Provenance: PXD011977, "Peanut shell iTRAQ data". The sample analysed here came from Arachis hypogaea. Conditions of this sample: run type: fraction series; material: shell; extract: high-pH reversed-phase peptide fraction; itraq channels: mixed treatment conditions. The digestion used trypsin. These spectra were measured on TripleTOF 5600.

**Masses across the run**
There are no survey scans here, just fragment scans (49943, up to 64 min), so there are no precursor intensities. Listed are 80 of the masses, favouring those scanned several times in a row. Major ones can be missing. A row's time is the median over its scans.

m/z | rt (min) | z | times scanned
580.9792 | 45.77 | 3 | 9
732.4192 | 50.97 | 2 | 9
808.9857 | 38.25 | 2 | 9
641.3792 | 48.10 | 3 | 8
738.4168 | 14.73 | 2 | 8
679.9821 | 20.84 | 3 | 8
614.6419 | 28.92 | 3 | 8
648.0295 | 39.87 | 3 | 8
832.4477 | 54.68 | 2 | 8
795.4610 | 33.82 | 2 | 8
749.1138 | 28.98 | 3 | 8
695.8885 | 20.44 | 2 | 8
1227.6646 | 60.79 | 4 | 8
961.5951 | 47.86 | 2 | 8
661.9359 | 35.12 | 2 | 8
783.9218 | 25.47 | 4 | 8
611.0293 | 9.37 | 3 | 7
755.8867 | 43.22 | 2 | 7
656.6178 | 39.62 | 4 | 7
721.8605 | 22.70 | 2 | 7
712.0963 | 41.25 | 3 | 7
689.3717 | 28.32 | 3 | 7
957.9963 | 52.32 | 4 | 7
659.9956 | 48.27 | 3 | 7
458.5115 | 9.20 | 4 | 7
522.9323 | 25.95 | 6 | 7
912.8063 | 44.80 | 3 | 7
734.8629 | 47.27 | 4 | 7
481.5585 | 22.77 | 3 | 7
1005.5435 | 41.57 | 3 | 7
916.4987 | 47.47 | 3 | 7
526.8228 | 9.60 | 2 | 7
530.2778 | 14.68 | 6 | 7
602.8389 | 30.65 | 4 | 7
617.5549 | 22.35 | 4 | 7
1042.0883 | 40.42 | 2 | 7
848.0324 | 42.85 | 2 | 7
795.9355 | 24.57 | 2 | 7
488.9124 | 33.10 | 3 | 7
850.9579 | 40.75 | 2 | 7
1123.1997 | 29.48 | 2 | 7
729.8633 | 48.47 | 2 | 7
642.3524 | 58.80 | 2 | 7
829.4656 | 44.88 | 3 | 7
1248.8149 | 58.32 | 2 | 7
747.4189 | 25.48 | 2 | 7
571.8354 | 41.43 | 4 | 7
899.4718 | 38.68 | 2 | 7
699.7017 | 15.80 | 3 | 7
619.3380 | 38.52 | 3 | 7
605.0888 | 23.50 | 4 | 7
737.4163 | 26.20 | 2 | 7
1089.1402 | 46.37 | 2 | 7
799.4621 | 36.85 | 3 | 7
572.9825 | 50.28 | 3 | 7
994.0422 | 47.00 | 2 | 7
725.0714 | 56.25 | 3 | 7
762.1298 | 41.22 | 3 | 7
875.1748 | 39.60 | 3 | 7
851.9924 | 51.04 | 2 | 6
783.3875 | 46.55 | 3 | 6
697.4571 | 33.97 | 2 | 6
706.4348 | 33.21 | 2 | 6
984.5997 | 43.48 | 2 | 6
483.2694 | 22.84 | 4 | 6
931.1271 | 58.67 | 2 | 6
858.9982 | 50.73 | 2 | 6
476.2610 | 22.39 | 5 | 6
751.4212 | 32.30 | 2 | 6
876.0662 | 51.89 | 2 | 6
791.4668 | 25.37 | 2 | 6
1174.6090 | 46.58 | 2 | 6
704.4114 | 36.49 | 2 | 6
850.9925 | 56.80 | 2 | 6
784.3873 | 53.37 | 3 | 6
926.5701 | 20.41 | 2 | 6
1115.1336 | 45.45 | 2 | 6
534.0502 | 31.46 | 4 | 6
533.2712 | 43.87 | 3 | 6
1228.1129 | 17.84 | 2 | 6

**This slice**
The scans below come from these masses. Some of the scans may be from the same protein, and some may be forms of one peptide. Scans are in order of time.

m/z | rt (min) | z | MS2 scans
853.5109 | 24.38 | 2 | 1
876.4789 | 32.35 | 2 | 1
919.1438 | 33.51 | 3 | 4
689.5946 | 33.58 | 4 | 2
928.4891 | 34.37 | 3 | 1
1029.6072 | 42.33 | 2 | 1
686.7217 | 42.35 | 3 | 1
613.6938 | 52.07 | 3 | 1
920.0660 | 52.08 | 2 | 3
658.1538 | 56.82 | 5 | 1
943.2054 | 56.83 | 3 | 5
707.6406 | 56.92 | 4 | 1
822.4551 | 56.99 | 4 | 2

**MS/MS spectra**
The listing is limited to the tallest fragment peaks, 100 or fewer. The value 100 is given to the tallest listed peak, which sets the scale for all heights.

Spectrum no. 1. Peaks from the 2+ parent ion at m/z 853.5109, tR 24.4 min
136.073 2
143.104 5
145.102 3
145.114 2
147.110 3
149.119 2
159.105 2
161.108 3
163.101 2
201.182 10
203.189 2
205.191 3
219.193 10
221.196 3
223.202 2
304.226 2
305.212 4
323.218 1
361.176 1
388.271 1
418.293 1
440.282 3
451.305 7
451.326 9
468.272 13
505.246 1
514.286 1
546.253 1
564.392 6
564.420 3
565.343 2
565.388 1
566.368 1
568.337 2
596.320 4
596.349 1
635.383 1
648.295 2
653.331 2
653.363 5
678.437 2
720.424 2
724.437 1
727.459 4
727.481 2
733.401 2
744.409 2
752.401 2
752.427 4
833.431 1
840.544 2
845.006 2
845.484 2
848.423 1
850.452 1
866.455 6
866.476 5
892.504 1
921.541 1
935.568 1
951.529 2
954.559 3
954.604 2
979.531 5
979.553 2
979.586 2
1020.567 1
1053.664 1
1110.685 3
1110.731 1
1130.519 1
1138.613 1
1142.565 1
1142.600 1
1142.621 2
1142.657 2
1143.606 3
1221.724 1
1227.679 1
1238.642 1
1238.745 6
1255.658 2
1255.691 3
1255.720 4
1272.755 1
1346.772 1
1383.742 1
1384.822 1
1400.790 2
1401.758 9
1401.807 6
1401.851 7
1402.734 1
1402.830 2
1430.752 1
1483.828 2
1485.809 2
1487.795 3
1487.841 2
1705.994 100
What each peak is:
451.326  y1 +K(+304.21)
564.392  y2 +L
727.459  y3 +Y
840.544  y4 +L
954.604  y5 +N
1053.664  y6 +V
1110.685  y7 +G
1238.745  y8 +Q
468.272  b1 +(+304.21)-Y
653.363  b3 +QG
752.427  b4 +V
866.476  b5 +N
979.553  b6 +L
1142.621  b7 +Y
1255.691  b8 +L
1221.724  y8-NH3
440.282  a1
568.337  a2
845.006  precursor-NH3++
136.073  Y immonium
305.212  cleaved tag
Putative IDs: {"(+304.21)-YQGVNLYLK(+304.21)": 0.99}
Source protein: a variant or close relative of Polyadenylate-binding protein (Ahy_A08g037932, A0A445BS64)

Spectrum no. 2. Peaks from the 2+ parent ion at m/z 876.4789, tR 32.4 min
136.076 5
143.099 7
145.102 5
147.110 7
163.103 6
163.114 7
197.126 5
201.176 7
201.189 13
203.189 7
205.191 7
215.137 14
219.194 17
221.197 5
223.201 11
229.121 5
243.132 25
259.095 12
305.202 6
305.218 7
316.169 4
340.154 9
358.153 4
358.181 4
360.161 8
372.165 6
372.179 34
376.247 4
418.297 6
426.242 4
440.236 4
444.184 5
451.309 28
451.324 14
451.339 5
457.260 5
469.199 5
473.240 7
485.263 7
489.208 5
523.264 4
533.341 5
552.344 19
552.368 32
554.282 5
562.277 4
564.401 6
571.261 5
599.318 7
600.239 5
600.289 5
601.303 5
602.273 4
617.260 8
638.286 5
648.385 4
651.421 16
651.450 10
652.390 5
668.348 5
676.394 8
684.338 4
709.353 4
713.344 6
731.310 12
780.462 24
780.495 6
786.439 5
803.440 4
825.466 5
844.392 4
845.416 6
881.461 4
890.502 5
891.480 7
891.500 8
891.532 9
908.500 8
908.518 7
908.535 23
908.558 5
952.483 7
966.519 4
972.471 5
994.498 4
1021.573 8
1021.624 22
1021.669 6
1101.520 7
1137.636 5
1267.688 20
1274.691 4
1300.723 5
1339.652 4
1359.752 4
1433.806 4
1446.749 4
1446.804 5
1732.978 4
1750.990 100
What each peak is:
451.324  y1 +K(+304.21)
552.368  y2 +T
908.535  y5 +QEV
1021.624  y6 +L
1267.688  y8 +DM
243.132  b2 +LE
372.179  b3 +E
485.263  b4 +I
600.289  b5 +D
972.471  b8 +MLQ
1101.520  b9 +E
891.500  y5-NH3
215.137  a2
360.161  int(IDM)
Putative IDs: {"LEEIDMLQEVTK(+304.21)": 0.99}
Source protein: NADH dehydrogenase [ubiquinone] flavoprotein 1, mitochondrial (DS421_19g659390, A0A6B9VDM5)

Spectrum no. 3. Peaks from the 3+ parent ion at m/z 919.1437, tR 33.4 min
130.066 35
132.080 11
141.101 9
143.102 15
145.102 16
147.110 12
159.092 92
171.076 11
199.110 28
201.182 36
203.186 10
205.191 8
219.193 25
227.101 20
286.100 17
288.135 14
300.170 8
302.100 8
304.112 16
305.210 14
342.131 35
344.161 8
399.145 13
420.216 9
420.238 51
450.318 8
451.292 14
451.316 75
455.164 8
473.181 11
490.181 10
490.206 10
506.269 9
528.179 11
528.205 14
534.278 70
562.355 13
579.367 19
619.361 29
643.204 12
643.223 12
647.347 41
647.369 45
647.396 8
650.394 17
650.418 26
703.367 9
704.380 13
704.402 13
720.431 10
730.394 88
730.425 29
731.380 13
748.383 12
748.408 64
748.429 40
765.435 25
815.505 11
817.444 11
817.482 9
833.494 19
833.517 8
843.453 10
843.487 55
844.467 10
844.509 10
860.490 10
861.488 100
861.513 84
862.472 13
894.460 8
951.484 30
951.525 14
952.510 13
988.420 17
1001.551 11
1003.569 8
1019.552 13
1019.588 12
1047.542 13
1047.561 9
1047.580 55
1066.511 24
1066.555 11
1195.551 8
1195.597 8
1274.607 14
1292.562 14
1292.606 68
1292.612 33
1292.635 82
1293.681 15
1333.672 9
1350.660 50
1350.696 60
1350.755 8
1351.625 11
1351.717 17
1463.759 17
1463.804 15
What each peak is:
451.316  y1 +K(+304.21)
579.367  y2 +Q
650.418  y3 +A
765.435  y4 +D
1066.511  y7 +DGE
1195.597  y8 +E
1292.635  y9 +P
703.367  y10++ +I
420.238  b1 +(+304.21)-D
534.278  b2 +N
647.369  b3 +L
748.408  b4 +T
861.488  b5 +L
1047.580  b6 +W
1350.696  b9 +TSD
1463.759  b10 +I
562.355  y2-NH3
1274.607  y9-H2O
730.394  b4-H2O
731.380  b4-NH3
843.487  b5-H2O
844.467  b5-NH3
1333.672  b9-NH3
619.361  a3
833.494  a5
227.101  int(PE)
286.100  int(TSD-H2O)
288.135  int(WT)
300.170  int(LW)
304.112  int(TSD)
159.092  W immonium
305.210  cleaved tag
Putative IDs: {"(+304.21)-DNLTLWTSDIPEDGEDAQK(+304.21)": 0.99}
Source protein: 14-3-3 domain-containing protein (Ahy_A08g039906, A0A445ACY5)

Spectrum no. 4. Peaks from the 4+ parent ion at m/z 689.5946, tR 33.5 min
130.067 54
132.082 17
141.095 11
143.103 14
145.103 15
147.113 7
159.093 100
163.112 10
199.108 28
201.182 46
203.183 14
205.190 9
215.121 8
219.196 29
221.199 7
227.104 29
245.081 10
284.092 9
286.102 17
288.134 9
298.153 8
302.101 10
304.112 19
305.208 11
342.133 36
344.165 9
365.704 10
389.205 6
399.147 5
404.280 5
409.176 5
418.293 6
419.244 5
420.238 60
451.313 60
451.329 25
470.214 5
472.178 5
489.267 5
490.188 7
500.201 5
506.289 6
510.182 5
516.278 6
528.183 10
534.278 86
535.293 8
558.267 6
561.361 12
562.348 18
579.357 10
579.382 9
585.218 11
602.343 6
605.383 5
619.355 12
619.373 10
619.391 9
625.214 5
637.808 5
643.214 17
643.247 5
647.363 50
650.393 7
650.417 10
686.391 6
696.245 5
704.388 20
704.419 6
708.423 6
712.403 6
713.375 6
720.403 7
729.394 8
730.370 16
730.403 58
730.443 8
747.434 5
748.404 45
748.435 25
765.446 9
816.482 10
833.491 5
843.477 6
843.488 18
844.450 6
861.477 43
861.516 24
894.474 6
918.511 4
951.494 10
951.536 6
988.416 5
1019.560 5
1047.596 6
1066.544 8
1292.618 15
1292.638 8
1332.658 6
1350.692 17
Same neutral mass as scan 3, at another charge and at about the same time. The peaks in common include that scan's b4, b6, b9, y1, y2, y3, y4 and y9.
What each peak is:
451.313  y1 +K(+304.21)
579.382  y2 +Q
650.417  y3 +A
765.446  y4 +D
894.474  y5 +E
951.494  y6 +G
1066.544  y7 +D
1292.618  y9 +PE
420.238  b1 +(+304.21)-D
534.278  b2 +N
647.363  b3 +L
748.404  b4 +T
1047.596  b6 +LW
1350.692  b9 +TSD
561.361  y2-H2O
562.348  y2-NH3
747.434  y4-H2O
637.808  y9-H2O++
516.278  b2-H2O
730.403  b4-H2O
843.488  b5-H2O
1332.658  b9-H2O
506.289  a2
619.373  a3
286.102  int(TSD-H2O)
288.134  int(WT)
304.112  int(TSD)
399.147  int(PEDG)
490.188  int(WTSD)
643.214  int(PEDGED)
159.093  W immonium
Putative IDs: {"(+304.21)-DNLTLWTSDIPEDGEDAQK(+304.21)": 0.90, "(+304.21)-DNLTLWTSDIPEDGADEQK(+304.21)": 0.10}
More than one peptide fits the precursor and some of the fragments.
Source protein: 14-3-3 domain-containing protein (Ahy_A08g039906, A0A445ACY5)

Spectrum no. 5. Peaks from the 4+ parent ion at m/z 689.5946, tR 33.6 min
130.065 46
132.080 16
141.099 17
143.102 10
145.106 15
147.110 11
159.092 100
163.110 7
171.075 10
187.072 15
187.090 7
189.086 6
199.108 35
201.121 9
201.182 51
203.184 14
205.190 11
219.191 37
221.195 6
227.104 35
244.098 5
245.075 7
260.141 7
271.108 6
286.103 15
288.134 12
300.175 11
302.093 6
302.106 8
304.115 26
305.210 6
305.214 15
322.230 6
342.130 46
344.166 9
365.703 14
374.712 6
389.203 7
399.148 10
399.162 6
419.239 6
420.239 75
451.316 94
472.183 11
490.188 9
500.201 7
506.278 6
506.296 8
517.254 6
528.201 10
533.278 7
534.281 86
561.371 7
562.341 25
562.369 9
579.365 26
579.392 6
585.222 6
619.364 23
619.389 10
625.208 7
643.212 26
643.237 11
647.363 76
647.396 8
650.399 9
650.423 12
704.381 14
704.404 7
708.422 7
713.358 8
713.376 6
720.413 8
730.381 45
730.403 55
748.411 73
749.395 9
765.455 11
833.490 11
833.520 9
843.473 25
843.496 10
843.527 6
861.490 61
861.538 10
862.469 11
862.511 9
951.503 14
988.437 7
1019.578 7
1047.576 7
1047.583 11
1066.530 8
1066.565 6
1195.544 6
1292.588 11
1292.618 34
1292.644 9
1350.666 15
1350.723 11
Same precursor as scan 4 and at about the same time. The peaks in common include scan 4's b3, b4, b6, b9, y1, y6, y7 and y9.
What each peak is:
451.316  y1 +K(+304.21)
951.503  y6
1066.530  y7 +D
1292.618  y9 +PE
420.239  b1 +(+304.21)-D
534.281  b2 +N
647.363  b3 +L
748.411  b4 +T
861.490  b5 +L
1047.576  b6 +W
1350.666  b9 +TSD
374.712  y4-NH3++
517.254  b2-NH3
730.403  b4-H2O
619.364  a3
720.413  a4
1019.578  a6
171.075  int(TS-H2O)
187.072  int(GE)
189.086  int(TS)
199.108  int(PE-CO)
227.104  int(PE)
245.075  int(ED)
260.141  int(WT-CO)
286.103  int(TSD-H2O)
288.134  int(WT)
304.115  int(TSD)
342.130  int(PED)
399.148  int(PEDG)
159.092  W immonium
305.214  cleaved tag
Putative IDs: {"(+304.21)-DNLTLWTSDIPEDGEDAQK(+304.21)": 0.65, "(+304.21)-DNLTLWTSDIPEDGADEQK(+304.21)": 0.35}
More than one peptide fits the precursor and some of the fragments.
Source protein: 14-3-3 domain-containing protein (Ahy_A08g039906, A0A445ACY5), if the peptide is right

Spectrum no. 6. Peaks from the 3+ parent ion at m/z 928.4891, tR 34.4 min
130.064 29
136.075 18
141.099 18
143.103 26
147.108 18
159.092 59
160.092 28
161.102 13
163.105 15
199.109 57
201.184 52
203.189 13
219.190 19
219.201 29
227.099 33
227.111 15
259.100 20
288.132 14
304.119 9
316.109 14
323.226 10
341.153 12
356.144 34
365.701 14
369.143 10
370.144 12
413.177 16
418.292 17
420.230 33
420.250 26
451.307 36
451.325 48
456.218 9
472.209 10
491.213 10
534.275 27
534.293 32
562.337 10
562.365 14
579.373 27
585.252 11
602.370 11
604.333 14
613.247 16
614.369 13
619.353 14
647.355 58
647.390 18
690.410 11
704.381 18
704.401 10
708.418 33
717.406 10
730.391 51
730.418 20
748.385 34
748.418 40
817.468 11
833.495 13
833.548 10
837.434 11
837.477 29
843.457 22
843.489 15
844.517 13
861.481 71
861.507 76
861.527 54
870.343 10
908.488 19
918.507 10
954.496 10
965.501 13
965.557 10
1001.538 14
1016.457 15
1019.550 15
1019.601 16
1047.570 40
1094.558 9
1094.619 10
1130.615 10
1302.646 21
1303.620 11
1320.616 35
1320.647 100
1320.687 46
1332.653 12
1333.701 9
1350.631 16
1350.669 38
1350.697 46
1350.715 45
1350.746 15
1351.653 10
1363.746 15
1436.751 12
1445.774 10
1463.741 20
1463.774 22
What each peak is:
451.325  y1 +K(+304.21)
579.373  y2 +Q
708.418  y3 +E
837.477  y4 +E
908.488  y5 +A
1094.558  y7 +EG
1320.647  y9 +PE
534.275  b2 +(+304.21)-DN
647.355  b3 +L
748.418  b4 +T
861.507  b5 +L
1047.570  b6 +W
1350.697  b9 +TSD
1463.774  b10 +I
690.410  y3-H2O
1302.646  y9-H2O
1303.620  y9-NH3
730.391  b4-H2O
843.489  b5-H2O
1130.615  b7-H2O
1332.653  b9-H2O
1445.774  b10-H2O
833.495  a5
356.144  int(PEE)
613.247  int(PEEGAE)
159.092  W immonium
Putative IDs: {"(+304.21)-DNLTLWTSDIPEEGAEEQK(+304.21)": 0.99}
Source protein: a variant or close relative of 14-3-3 domain-containing protein (Ahy_A08g039906, A0A445ACY5)

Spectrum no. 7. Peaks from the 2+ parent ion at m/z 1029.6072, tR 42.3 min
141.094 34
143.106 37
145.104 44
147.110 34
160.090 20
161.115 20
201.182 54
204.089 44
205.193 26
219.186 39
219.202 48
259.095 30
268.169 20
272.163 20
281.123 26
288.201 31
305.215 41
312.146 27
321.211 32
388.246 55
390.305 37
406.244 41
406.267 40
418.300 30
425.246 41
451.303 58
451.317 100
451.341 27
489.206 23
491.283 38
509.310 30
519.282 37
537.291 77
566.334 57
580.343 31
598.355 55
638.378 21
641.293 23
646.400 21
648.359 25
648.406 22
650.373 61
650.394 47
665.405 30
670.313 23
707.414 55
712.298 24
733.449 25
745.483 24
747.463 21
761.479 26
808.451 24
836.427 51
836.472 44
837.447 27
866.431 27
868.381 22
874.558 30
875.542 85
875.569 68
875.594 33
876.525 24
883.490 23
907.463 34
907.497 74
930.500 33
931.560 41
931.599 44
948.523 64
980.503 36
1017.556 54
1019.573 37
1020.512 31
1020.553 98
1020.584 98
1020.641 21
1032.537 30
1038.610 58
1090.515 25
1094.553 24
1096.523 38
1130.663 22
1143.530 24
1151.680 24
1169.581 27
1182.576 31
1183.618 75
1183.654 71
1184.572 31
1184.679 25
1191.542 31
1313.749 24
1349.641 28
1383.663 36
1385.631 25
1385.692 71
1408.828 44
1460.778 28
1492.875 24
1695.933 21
What each peak is:
451.317  y1 +K(+304.21)
566.334  y2 +D
665.405  y3 +V
875.542  y5 +PL
1038.610  y6 +Y
1151.680  y7 +L
406.267  b1 +(+304.21)-T
537.291  b2 +M
650.394  b3 +L
707.414  b4 +G
907.497  b6 +EA
1020.584  b7 +L
1183.618  b8 +Y
761.479  y4-NH3
519.282  b2-H2O
509.310  a2
Putative IDs: {"(+304.21)-TMLGEALYPLVDK(+304.21)": 0.99}
Source protein: Polyadenylate-binding protein (Ahy_A08g037932, A0A445BS64)

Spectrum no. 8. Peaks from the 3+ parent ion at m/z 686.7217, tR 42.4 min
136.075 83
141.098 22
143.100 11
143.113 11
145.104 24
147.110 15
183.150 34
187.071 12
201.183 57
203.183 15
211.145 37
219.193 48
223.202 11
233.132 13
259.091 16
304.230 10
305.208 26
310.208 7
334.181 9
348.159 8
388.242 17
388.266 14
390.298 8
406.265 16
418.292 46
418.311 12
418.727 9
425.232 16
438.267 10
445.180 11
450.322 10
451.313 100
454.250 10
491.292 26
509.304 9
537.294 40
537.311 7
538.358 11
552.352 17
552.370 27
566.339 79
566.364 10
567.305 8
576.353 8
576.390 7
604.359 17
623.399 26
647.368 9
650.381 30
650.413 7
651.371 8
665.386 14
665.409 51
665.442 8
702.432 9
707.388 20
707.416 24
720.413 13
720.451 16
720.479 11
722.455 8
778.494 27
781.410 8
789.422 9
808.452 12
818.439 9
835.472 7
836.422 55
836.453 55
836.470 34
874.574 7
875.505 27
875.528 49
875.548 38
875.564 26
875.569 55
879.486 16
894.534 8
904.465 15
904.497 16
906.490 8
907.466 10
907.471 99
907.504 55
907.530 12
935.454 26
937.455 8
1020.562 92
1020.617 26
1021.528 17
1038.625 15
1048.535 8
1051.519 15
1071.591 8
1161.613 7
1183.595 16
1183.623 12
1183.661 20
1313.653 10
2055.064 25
Same neutral mass as scan 7, in a different charge state and at about the same time. Recurring here: that scan's b4, b7, b8, y1, y2, y3, y5 and y6.
What each peak is:
451.313  y1 +K(+304.21)
566.339  y2 +D
665.409  y3 +V
778.494  y4 +L
875.548  y5 +P
1038.625  y6 +Y
576.353  y7++ +L
406.265  b1 +(+304.21)-T
537.294  b2 +M
650.381  b3 +L
707.416  b4 +G
836.453  b5 +E
907.471  b6 +A
1020.562  b7 +L
1183.623  b8 +Y
1020.617  y6-H2O
818.439  b5-H2O
509.304  a2
808.452  a5
879.486  a6
136.075  Y immonium
305.208  cleaved tag
Putative IDs: {"(+304.21)-TMLGEALYPLVDK(+304.21)": 0.99}
Source protein: Polyadenylate-binding protein (Ahy_A08g037932, A0A445BS64)

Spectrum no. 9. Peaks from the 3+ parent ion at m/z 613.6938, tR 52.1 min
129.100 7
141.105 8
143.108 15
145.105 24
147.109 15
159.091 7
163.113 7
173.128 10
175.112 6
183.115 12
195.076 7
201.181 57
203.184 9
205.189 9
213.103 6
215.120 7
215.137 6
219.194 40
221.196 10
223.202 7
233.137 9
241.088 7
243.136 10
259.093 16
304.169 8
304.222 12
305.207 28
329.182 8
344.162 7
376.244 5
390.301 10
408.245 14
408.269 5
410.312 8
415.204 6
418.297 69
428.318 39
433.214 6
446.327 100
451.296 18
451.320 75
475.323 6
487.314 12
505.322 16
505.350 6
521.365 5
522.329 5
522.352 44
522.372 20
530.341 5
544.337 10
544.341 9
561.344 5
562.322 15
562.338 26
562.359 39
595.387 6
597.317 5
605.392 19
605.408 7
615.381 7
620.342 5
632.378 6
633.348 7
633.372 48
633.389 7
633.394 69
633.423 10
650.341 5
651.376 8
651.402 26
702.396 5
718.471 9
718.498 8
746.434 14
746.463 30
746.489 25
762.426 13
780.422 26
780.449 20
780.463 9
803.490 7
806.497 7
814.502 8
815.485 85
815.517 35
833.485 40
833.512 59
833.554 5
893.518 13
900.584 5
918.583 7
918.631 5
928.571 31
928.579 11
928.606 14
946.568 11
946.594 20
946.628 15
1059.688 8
What each peak is:
451.320  y1 +K(+304.21)
522.352  y2 +A
651.402  y3 +E
780.449  y4 +E
893.518  y5 +I
418.297  b1 +(+304.21)-L
505.322  b2 +S
562.359  b3 +G
633.389  b4 +A
746.463  b5 +L
833.512  b6 +S
946.594  b7 +L
1059.688  b8 +I
762.426  y4-H2O
702.396  y11-H2O++
487.314  b2-H2O
544.341  b3-H2O
615.381  b4-H2O
815.485  b6-H2O
928.579  b7-H2O
390.301  a1
605.392  a4
329.182  int(SGAL)
Putative IDs: {"(+304.21)-LSGALSLIEEAK(+304.21)": 0.99}
Source protein: Thylakoid lumenal 29 kDa protein, chloroplastic (Ahy_B07g086175, A0A444Y967)

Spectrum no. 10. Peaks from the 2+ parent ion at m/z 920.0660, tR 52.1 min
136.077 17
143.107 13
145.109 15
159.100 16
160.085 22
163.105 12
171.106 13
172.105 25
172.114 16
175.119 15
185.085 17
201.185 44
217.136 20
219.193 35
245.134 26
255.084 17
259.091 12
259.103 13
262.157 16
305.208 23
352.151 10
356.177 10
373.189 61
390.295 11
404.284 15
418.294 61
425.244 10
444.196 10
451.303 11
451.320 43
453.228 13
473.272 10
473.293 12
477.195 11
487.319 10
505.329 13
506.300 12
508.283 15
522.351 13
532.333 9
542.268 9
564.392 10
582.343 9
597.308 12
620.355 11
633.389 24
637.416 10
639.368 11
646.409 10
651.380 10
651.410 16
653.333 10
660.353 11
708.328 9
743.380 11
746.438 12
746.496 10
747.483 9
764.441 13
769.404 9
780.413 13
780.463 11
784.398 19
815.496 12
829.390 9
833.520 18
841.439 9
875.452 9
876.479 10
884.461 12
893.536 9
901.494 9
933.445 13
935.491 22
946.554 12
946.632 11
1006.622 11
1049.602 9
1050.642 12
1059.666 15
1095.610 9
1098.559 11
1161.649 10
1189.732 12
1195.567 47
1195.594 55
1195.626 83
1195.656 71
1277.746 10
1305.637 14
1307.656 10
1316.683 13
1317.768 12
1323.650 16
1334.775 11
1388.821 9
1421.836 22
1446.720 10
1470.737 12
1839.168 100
The same neutral mass as scan 9, in a different charge state and at about the same time. Recurring here: that scan's b2, b4, b6, b8, y1, y2, y3 and y5.
What each peak is:
451.320  y1 +K(+304.21)
522.351  y2 +A
651.410  y3 +E
893.536  y5 +IE
1006.622  y6 +L
1277.746  y9 +ALS
1334.775  y10 +G
1421.836  y11 +S
418.294  b1 +(+304.21)-L
505.329  b2 +S
633.389  b4 +GA
833.520  b6 +LS
1059.666  b8 +LI
1317.768  b10 +EE
1388.821  b11 +A
487.319  b2-H2O
815.496  b6-H2O
390.295  a1
Putative IDs: {"(+304.21)-LSGALSLIEEAK(+304.21)": 0.99}
Source protein: Thylakoid lumenal 29 kDa protein, chloroplastic (Ahy_B07g086175, A0A444Y967)

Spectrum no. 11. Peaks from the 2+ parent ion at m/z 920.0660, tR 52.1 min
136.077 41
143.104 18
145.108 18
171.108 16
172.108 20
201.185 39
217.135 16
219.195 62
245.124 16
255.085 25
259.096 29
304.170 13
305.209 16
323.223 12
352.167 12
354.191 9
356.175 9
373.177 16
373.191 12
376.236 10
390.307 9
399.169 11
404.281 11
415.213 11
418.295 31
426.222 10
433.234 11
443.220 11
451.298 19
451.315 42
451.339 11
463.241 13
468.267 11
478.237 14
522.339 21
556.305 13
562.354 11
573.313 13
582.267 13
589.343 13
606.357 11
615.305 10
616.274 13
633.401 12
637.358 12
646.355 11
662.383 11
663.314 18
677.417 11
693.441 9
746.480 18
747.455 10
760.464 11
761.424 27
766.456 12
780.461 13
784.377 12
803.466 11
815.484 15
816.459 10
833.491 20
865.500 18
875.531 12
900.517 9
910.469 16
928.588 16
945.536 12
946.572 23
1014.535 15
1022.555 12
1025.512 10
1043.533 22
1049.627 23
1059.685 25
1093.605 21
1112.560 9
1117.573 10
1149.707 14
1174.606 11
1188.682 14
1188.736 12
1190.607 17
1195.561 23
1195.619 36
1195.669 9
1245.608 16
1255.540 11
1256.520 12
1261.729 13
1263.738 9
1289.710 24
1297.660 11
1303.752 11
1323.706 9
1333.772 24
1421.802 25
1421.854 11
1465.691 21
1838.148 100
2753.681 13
The same precursor as scan 10 and at about the same time. Recurring here: that scan's b1, b8 and y1.
What each peak is:
451.315  y1 +K(+304.21)
1421.802  y11
418.295  b1 +(+304.21)-L
562.354  b3 +SG
746.480  b5 +AL
833.491  b6 +S
946.572  b7 +L
1059.685  b8 +I
1188.736  b9 +E
875.531  y5-H2O
815.484  b6-H2O
928.588  b7-H2O
390.307  a1
305.209  cleaved tag
Putative IDs: {"(+304.21)-LSGALSLIEEAK(+304.21)": 0.99}
Source protein: Thylakoid lumenal 29 kDa protein, chloroplastic (Ahy_B07g086175, A0A444Y967)

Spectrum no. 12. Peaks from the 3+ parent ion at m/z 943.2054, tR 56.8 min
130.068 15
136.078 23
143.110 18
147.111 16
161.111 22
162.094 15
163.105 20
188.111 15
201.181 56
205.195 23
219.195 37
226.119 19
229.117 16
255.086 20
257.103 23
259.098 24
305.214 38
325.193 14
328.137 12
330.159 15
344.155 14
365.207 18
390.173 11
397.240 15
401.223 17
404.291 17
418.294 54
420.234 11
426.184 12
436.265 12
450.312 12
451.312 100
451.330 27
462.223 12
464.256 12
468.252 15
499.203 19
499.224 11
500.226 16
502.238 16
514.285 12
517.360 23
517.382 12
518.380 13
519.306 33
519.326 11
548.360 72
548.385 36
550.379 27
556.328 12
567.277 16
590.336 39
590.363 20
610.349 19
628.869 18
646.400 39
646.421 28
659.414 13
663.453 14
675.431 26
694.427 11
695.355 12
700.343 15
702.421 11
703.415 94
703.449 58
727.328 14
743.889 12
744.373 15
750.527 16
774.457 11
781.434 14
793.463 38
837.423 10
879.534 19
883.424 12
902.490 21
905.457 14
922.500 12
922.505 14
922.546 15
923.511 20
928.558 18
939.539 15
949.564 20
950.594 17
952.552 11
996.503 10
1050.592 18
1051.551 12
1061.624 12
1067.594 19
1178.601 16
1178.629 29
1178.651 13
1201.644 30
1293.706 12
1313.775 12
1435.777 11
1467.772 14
What each peak is:
451.312  y1 +K(+304.21)
550.379  y2 +V
663.453  y3 +L
879.534  y5 +ES
950.594  y6 +A
1293.706  y9 +SQQ
418.294  b1 +(+304.21)-L
517.360  b2 +V
646.400  b3 +E
793.463  b4 +F
922.505  b5 +E
1050.592  b6 +Q
1178.629  b7 +Q
1435.777  b10 +LSG
1061.624  y7-NH3
Putative IDs: {"(+304.21)-LVEFEQQLSGVSQQAESLVK(+304.21)": 0.99}
Source protein: PX domain-containing protein (Ahy_B07g088085, A0A444YDM6)

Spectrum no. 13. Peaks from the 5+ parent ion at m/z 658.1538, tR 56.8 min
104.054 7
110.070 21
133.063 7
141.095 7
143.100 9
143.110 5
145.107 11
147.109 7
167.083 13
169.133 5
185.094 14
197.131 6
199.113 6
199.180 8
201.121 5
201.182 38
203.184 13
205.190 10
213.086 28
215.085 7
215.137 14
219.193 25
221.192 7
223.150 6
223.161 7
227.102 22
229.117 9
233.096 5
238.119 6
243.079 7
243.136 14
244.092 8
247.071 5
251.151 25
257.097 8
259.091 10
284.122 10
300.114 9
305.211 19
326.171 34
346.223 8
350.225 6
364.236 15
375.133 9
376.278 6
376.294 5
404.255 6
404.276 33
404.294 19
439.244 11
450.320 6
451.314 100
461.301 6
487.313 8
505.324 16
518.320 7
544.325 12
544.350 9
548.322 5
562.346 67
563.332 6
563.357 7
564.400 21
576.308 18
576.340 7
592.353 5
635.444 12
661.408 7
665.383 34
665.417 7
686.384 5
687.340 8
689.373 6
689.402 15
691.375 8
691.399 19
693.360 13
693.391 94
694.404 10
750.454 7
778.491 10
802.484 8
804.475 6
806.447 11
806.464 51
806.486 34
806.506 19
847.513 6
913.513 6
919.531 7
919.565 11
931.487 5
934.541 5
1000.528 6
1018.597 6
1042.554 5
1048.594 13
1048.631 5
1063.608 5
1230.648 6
What each peak is:
451.314  y1 +K(+304.21)
564.400  y2 +L
635.444  y3 +A
750.454  y4 +D
847.513  y5 +P
934.541  y6 +S
1063.608  y7 +E
404.276  b1 +(+304.21)-V
505.324  b2 +T
562.346  b3 +G
693.391  b4 +M
806.464  b5 +L
919.565  b6 +L
1048.594  b7 +E
487.313  b2-H2O
544.350  b3-H2O
376.278  a1
284.122  int(PDA)
326.171  int(PEV)
375.133  int(MDQ)
576.308  int(PEVLH)
104.054  M immonium
110.070  H immonium
305.211  cleaved tag
Putative IDs: {"(+304.21)-VTGMLLEMDQPEVLHLIESPDALK(+304.21)": 0.99}
Source protein: Polyadenylate-binding protein (Ahy_A08g037932, A0A445BS64)

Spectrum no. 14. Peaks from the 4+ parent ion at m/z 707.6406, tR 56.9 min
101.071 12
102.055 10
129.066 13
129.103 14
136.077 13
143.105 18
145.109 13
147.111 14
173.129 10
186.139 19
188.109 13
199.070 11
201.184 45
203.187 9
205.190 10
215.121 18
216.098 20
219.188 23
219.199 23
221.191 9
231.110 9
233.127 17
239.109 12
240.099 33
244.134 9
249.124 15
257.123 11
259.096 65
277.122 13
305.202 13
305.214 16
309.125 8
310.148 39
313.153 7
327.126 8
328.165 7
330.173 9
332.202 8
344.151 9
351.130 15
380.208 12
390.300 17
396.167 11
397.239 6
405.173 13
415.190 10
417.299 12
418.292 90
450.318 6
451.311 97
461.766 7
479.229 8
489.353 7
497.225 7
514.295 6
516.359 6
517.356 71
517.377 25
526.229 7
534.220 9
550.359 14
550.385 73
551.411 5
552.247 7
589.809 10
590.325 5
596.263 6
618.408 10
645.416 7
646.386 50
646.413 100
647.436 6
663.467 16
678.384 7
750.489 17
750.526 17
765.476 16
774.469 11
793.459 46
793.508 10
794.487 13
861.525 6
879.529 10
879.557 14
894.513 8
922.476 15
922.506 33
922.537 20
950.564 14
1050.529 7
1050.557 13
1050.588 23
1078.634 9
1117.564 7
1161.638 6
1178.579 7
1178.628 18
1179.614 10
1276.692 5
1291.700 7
The same neutral mass as scan 12, at another charge and at about the same time. The peaks in common include that scan's b3, b4, b5, b6, b7, y1, y2 and y3.
What each peak is:
451.311  y1 +K(+304.21)
550.385  y2 +V
663.467  y3 +L
750.489  y4 +S
879.557  y5 +E
950.564  y6 +A
1078.634  y7 +Q
418.292  b1 +(+304.21)-L
517.356  b2 +V
646.413  b3 +E
793.459  b4 +F
922.506  b5 +E
1050.588  b6 +Q
1178.628  b7 +Q
1291.700  b8 +L
861.525  y5-H2O
1276.692  y9-NH3
390.300  a1
618.408  a3
765.476  a4
894.513  a5
344.151  int(SQQ)
405.173  int(FEQ)
415.190  int(SQQA)
101.071  Q immonium
102.055  E immonium
Putative IDs: {"(+304.21)-LVEFEQQLSGVSQQAESLVK(+304.21)": 0.99}
Source protein: PX domain-containing protein (Ahy_B07g088085, A0A444YDM6)

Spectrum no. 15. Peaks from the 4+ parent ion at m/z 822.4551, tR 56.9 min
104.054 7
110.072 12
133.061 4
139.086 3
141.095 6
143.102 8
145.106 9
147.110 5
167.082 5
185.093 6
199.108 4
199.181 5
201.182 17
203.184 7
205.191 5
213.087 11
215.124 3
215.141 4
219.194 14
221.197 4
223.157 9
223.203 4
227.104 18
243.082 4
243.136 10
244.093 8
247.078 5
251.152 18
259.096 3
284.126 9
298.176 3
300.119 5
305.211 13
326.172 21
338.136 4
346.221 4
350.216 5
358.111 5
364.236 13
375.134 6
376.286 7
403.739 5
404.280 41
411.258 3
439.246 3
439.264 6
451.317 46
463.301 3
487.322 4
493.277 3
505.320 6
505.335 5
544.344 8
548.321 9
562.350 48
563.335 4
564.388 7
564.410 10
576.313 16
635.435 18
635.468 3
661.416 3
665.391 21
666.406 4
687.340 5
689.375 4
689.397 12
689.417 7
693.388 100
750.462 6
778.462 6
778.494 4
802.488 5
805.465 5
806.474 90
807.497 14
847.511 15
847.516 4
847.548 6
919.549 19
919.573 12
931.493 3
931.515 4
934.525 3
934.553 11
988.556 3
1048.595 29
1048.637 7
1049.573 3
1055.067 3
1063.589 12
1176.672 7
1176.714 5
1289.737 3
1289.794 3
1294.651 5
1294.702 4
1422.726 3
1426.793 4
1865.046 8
The same neutral mass as scan 13, at another charge and at about the same time. Shared peaks include scan 13's b7, y1, y2, y3, y4, y5, y6 and y7.
What each peak is:
451.317  y1 +K(+304.21)
564.410  y2 +L
635.435  y3 +A
750.462  y4 +D
847.516  y5 +P
934.553  y6 +S
1063.589  y7 +E
1176.672  y8 +I
1289.737  y9 +L
1426.793  y10 +H
1865.046  y14
404.280  b1 +(+304.21)-V
505.335  b2 +T
562.350  b3 +G
693.388  b4 +M
806.474  b5 +L
919.549  b6 +L
1048.595  b7 +E
1294.651  b9 +MD
1422.726  b10 +Q
988.556  y15-NH3++
487.322  b2-H2O
544.344  b3-H2O
376.286  a1
665.391  a4
167.082  int(SP-H2O)
185.093  int(SP)
213.087  int(PD)
244.093  int(DQ)
300.119  int(SPD)
326.172  int(PEV)
350.216  int(VLH)
375.134  int(MDQ)
463.301  int(VLHL)
493.277  int(HLIE)
576.313  int(PEVLH)
689.397  int(PEVLHL)
104.054  M immonium
110.072  H immonium
305.211  cleaved tag
Putative IDs: {"(+304.21)-VTGMLLEMDQPEVLHLIESPDALK(+304.21)": 0.99}
Source protein: Polyadenylate-binding protein (Ahy_A08g037932, A0A445BS64)

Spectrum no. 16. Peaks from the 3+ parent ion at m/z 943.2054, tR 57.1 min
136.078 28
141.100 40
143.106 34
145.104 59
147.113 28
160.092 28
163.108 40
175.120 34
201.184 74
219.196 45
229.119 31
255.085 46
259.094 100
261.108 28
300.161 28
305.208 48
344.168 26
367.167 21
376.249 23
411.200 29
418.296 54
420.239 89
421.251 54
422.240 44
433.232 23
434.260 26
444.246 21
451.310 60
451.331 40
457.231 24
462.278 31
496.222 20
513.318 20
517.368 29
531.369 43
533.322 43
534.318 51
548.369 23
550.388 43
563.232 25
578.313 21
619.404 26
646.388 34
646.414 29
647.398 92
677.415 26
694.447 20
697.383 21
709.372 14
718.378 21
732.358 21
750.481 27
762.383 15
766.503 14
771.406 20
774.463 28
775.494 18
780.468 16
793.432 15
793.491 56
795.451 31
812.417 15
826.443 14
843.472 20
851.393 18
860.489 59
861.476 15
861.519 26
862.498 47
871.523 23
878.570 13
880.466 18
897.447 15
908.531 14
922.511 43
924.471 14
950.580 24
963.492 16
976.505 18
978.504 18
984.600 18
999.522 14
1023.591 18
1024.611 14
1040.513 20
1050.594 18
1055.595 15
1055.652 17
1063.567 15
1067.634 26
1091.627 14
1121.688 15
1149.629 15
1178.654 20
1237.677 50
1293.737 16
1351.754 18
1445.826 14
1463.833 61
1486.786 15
The same precursor as scan 12 and at about the same time. The peaks in common include scan 12's b2, b3, b5, b6, b7, y1, y2 and y6.
What each peak is:
451.310  y1 +K(+304.21)
550.388  y2 +V
950.580  y6
1293.737  y9 +SQQ
418.296  b1 +(+304.21)-L
517.368  b2 +V
646.414  b3 +E
793.491  b4 +F
922.511  b5 +E
1050.594  b6 +Q
1178.654  b7 +Q
861.519  y5-H2O
Putative IDs: {"(+304.21)-LVEFEQQLSGVSQQAESLVK(+304.21)": 0.90}
Source protein: PX domain-containing protein (Ahy_B07g088085, A0A444YDM6)

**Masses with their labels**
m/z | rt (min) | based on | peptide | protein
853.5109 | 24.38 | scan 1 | (+304.21)-YQGVNLYLK(+304.21) | a variant or close relative of Polyadenylate-binding protein (A0A445BS64)
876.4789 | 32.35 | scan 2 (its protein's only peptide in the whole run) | LEEIDMLQEVTK(+304.21) | NADH dehydrogenase [ubiquinone] flavoprotein 1, mitochondrial (A0A6B9VDM5) (rests on one peptide)
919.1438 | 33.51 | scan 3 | (+304.21)-DNLTLWTSDIPEDGEDAQK(+304.21) | 14-3-3 domain-containing protein (A0A445ACY5)
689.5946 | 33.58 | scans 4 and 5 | (+304.21)-DNLTLWTSDIPEDGEDAQK(+304.21) | 14-3-3 domain-containing protein (A0A445ACY5)
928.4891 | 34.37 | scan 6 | (+304.21)-DNLTLWTSDIPEEGAEEQK(+304.21) | a variant or close relative of 14-3-3 domain-containing protein (A0A445ACY5)
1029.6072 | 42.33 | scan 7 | (+304.21)-TMLGEALYPLVDK(+304.21) | Polyadenylate-binding protein (A0A445BS64)
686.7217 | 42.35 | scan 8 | (+304.21)-TMLGEALYPLVDK(+304.21) | Polyadenylate-binding protein (A0A445BS64)
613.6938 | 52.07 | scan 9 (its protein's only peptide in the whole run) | (+304.21)-LSGALSLIEEAK(+304.21) | Thylakoid lumenal 29 kDa protein, chloroplastic (A0A444Y967) (rests on one peptide)
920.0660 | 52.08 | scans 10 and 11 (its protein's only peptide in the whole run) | (+304.21)-LSGALSLIEEAK(+304.21) | Thylakoid lumenal 29 kDa protein, chloroplastic (A0A444Y967) (rests on one peptide)
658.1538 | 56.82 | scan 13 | (+304.21)-VTGMLLEMDQPEVLHLIESPDALK(+304.21) | Polyadenylate-binding protein (A0A445BS64)
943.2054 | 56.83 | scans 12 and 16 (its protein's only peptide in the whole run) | (+304.21)-LVEFEQQLSGVSQQAESLVK(+304.21) | PX domain-containing protein (A0A444YDM6) (rests on one peptide)
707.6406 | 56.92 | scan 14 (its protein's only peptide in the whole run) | (+304.21)-LVEFEQQLSGVSQQAESLVK(+304.21) | PX domain-containing protein (A0A444YDM6) (rests on one peptide)
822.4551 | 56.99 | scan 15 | (+304.21)-VTGMLLEMDQPEVLHLIESPDALK(+304.21) | Polyadenylate-binding protein (A0A445BS64)

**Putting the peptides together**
- Scans 1, 7, 8, 13 and 15: 3 peptides of Polyadenylate-binding protein (Ahy_A08g037932, A0A445BS64) or of its close relatives.
- Scans 3, 4 and 6: 2 peptides of 14-3-3 domain-containing protein (Ahy_A08g039906, A0A445ACY5) or of its close relatives. Scan 5 may belong here too.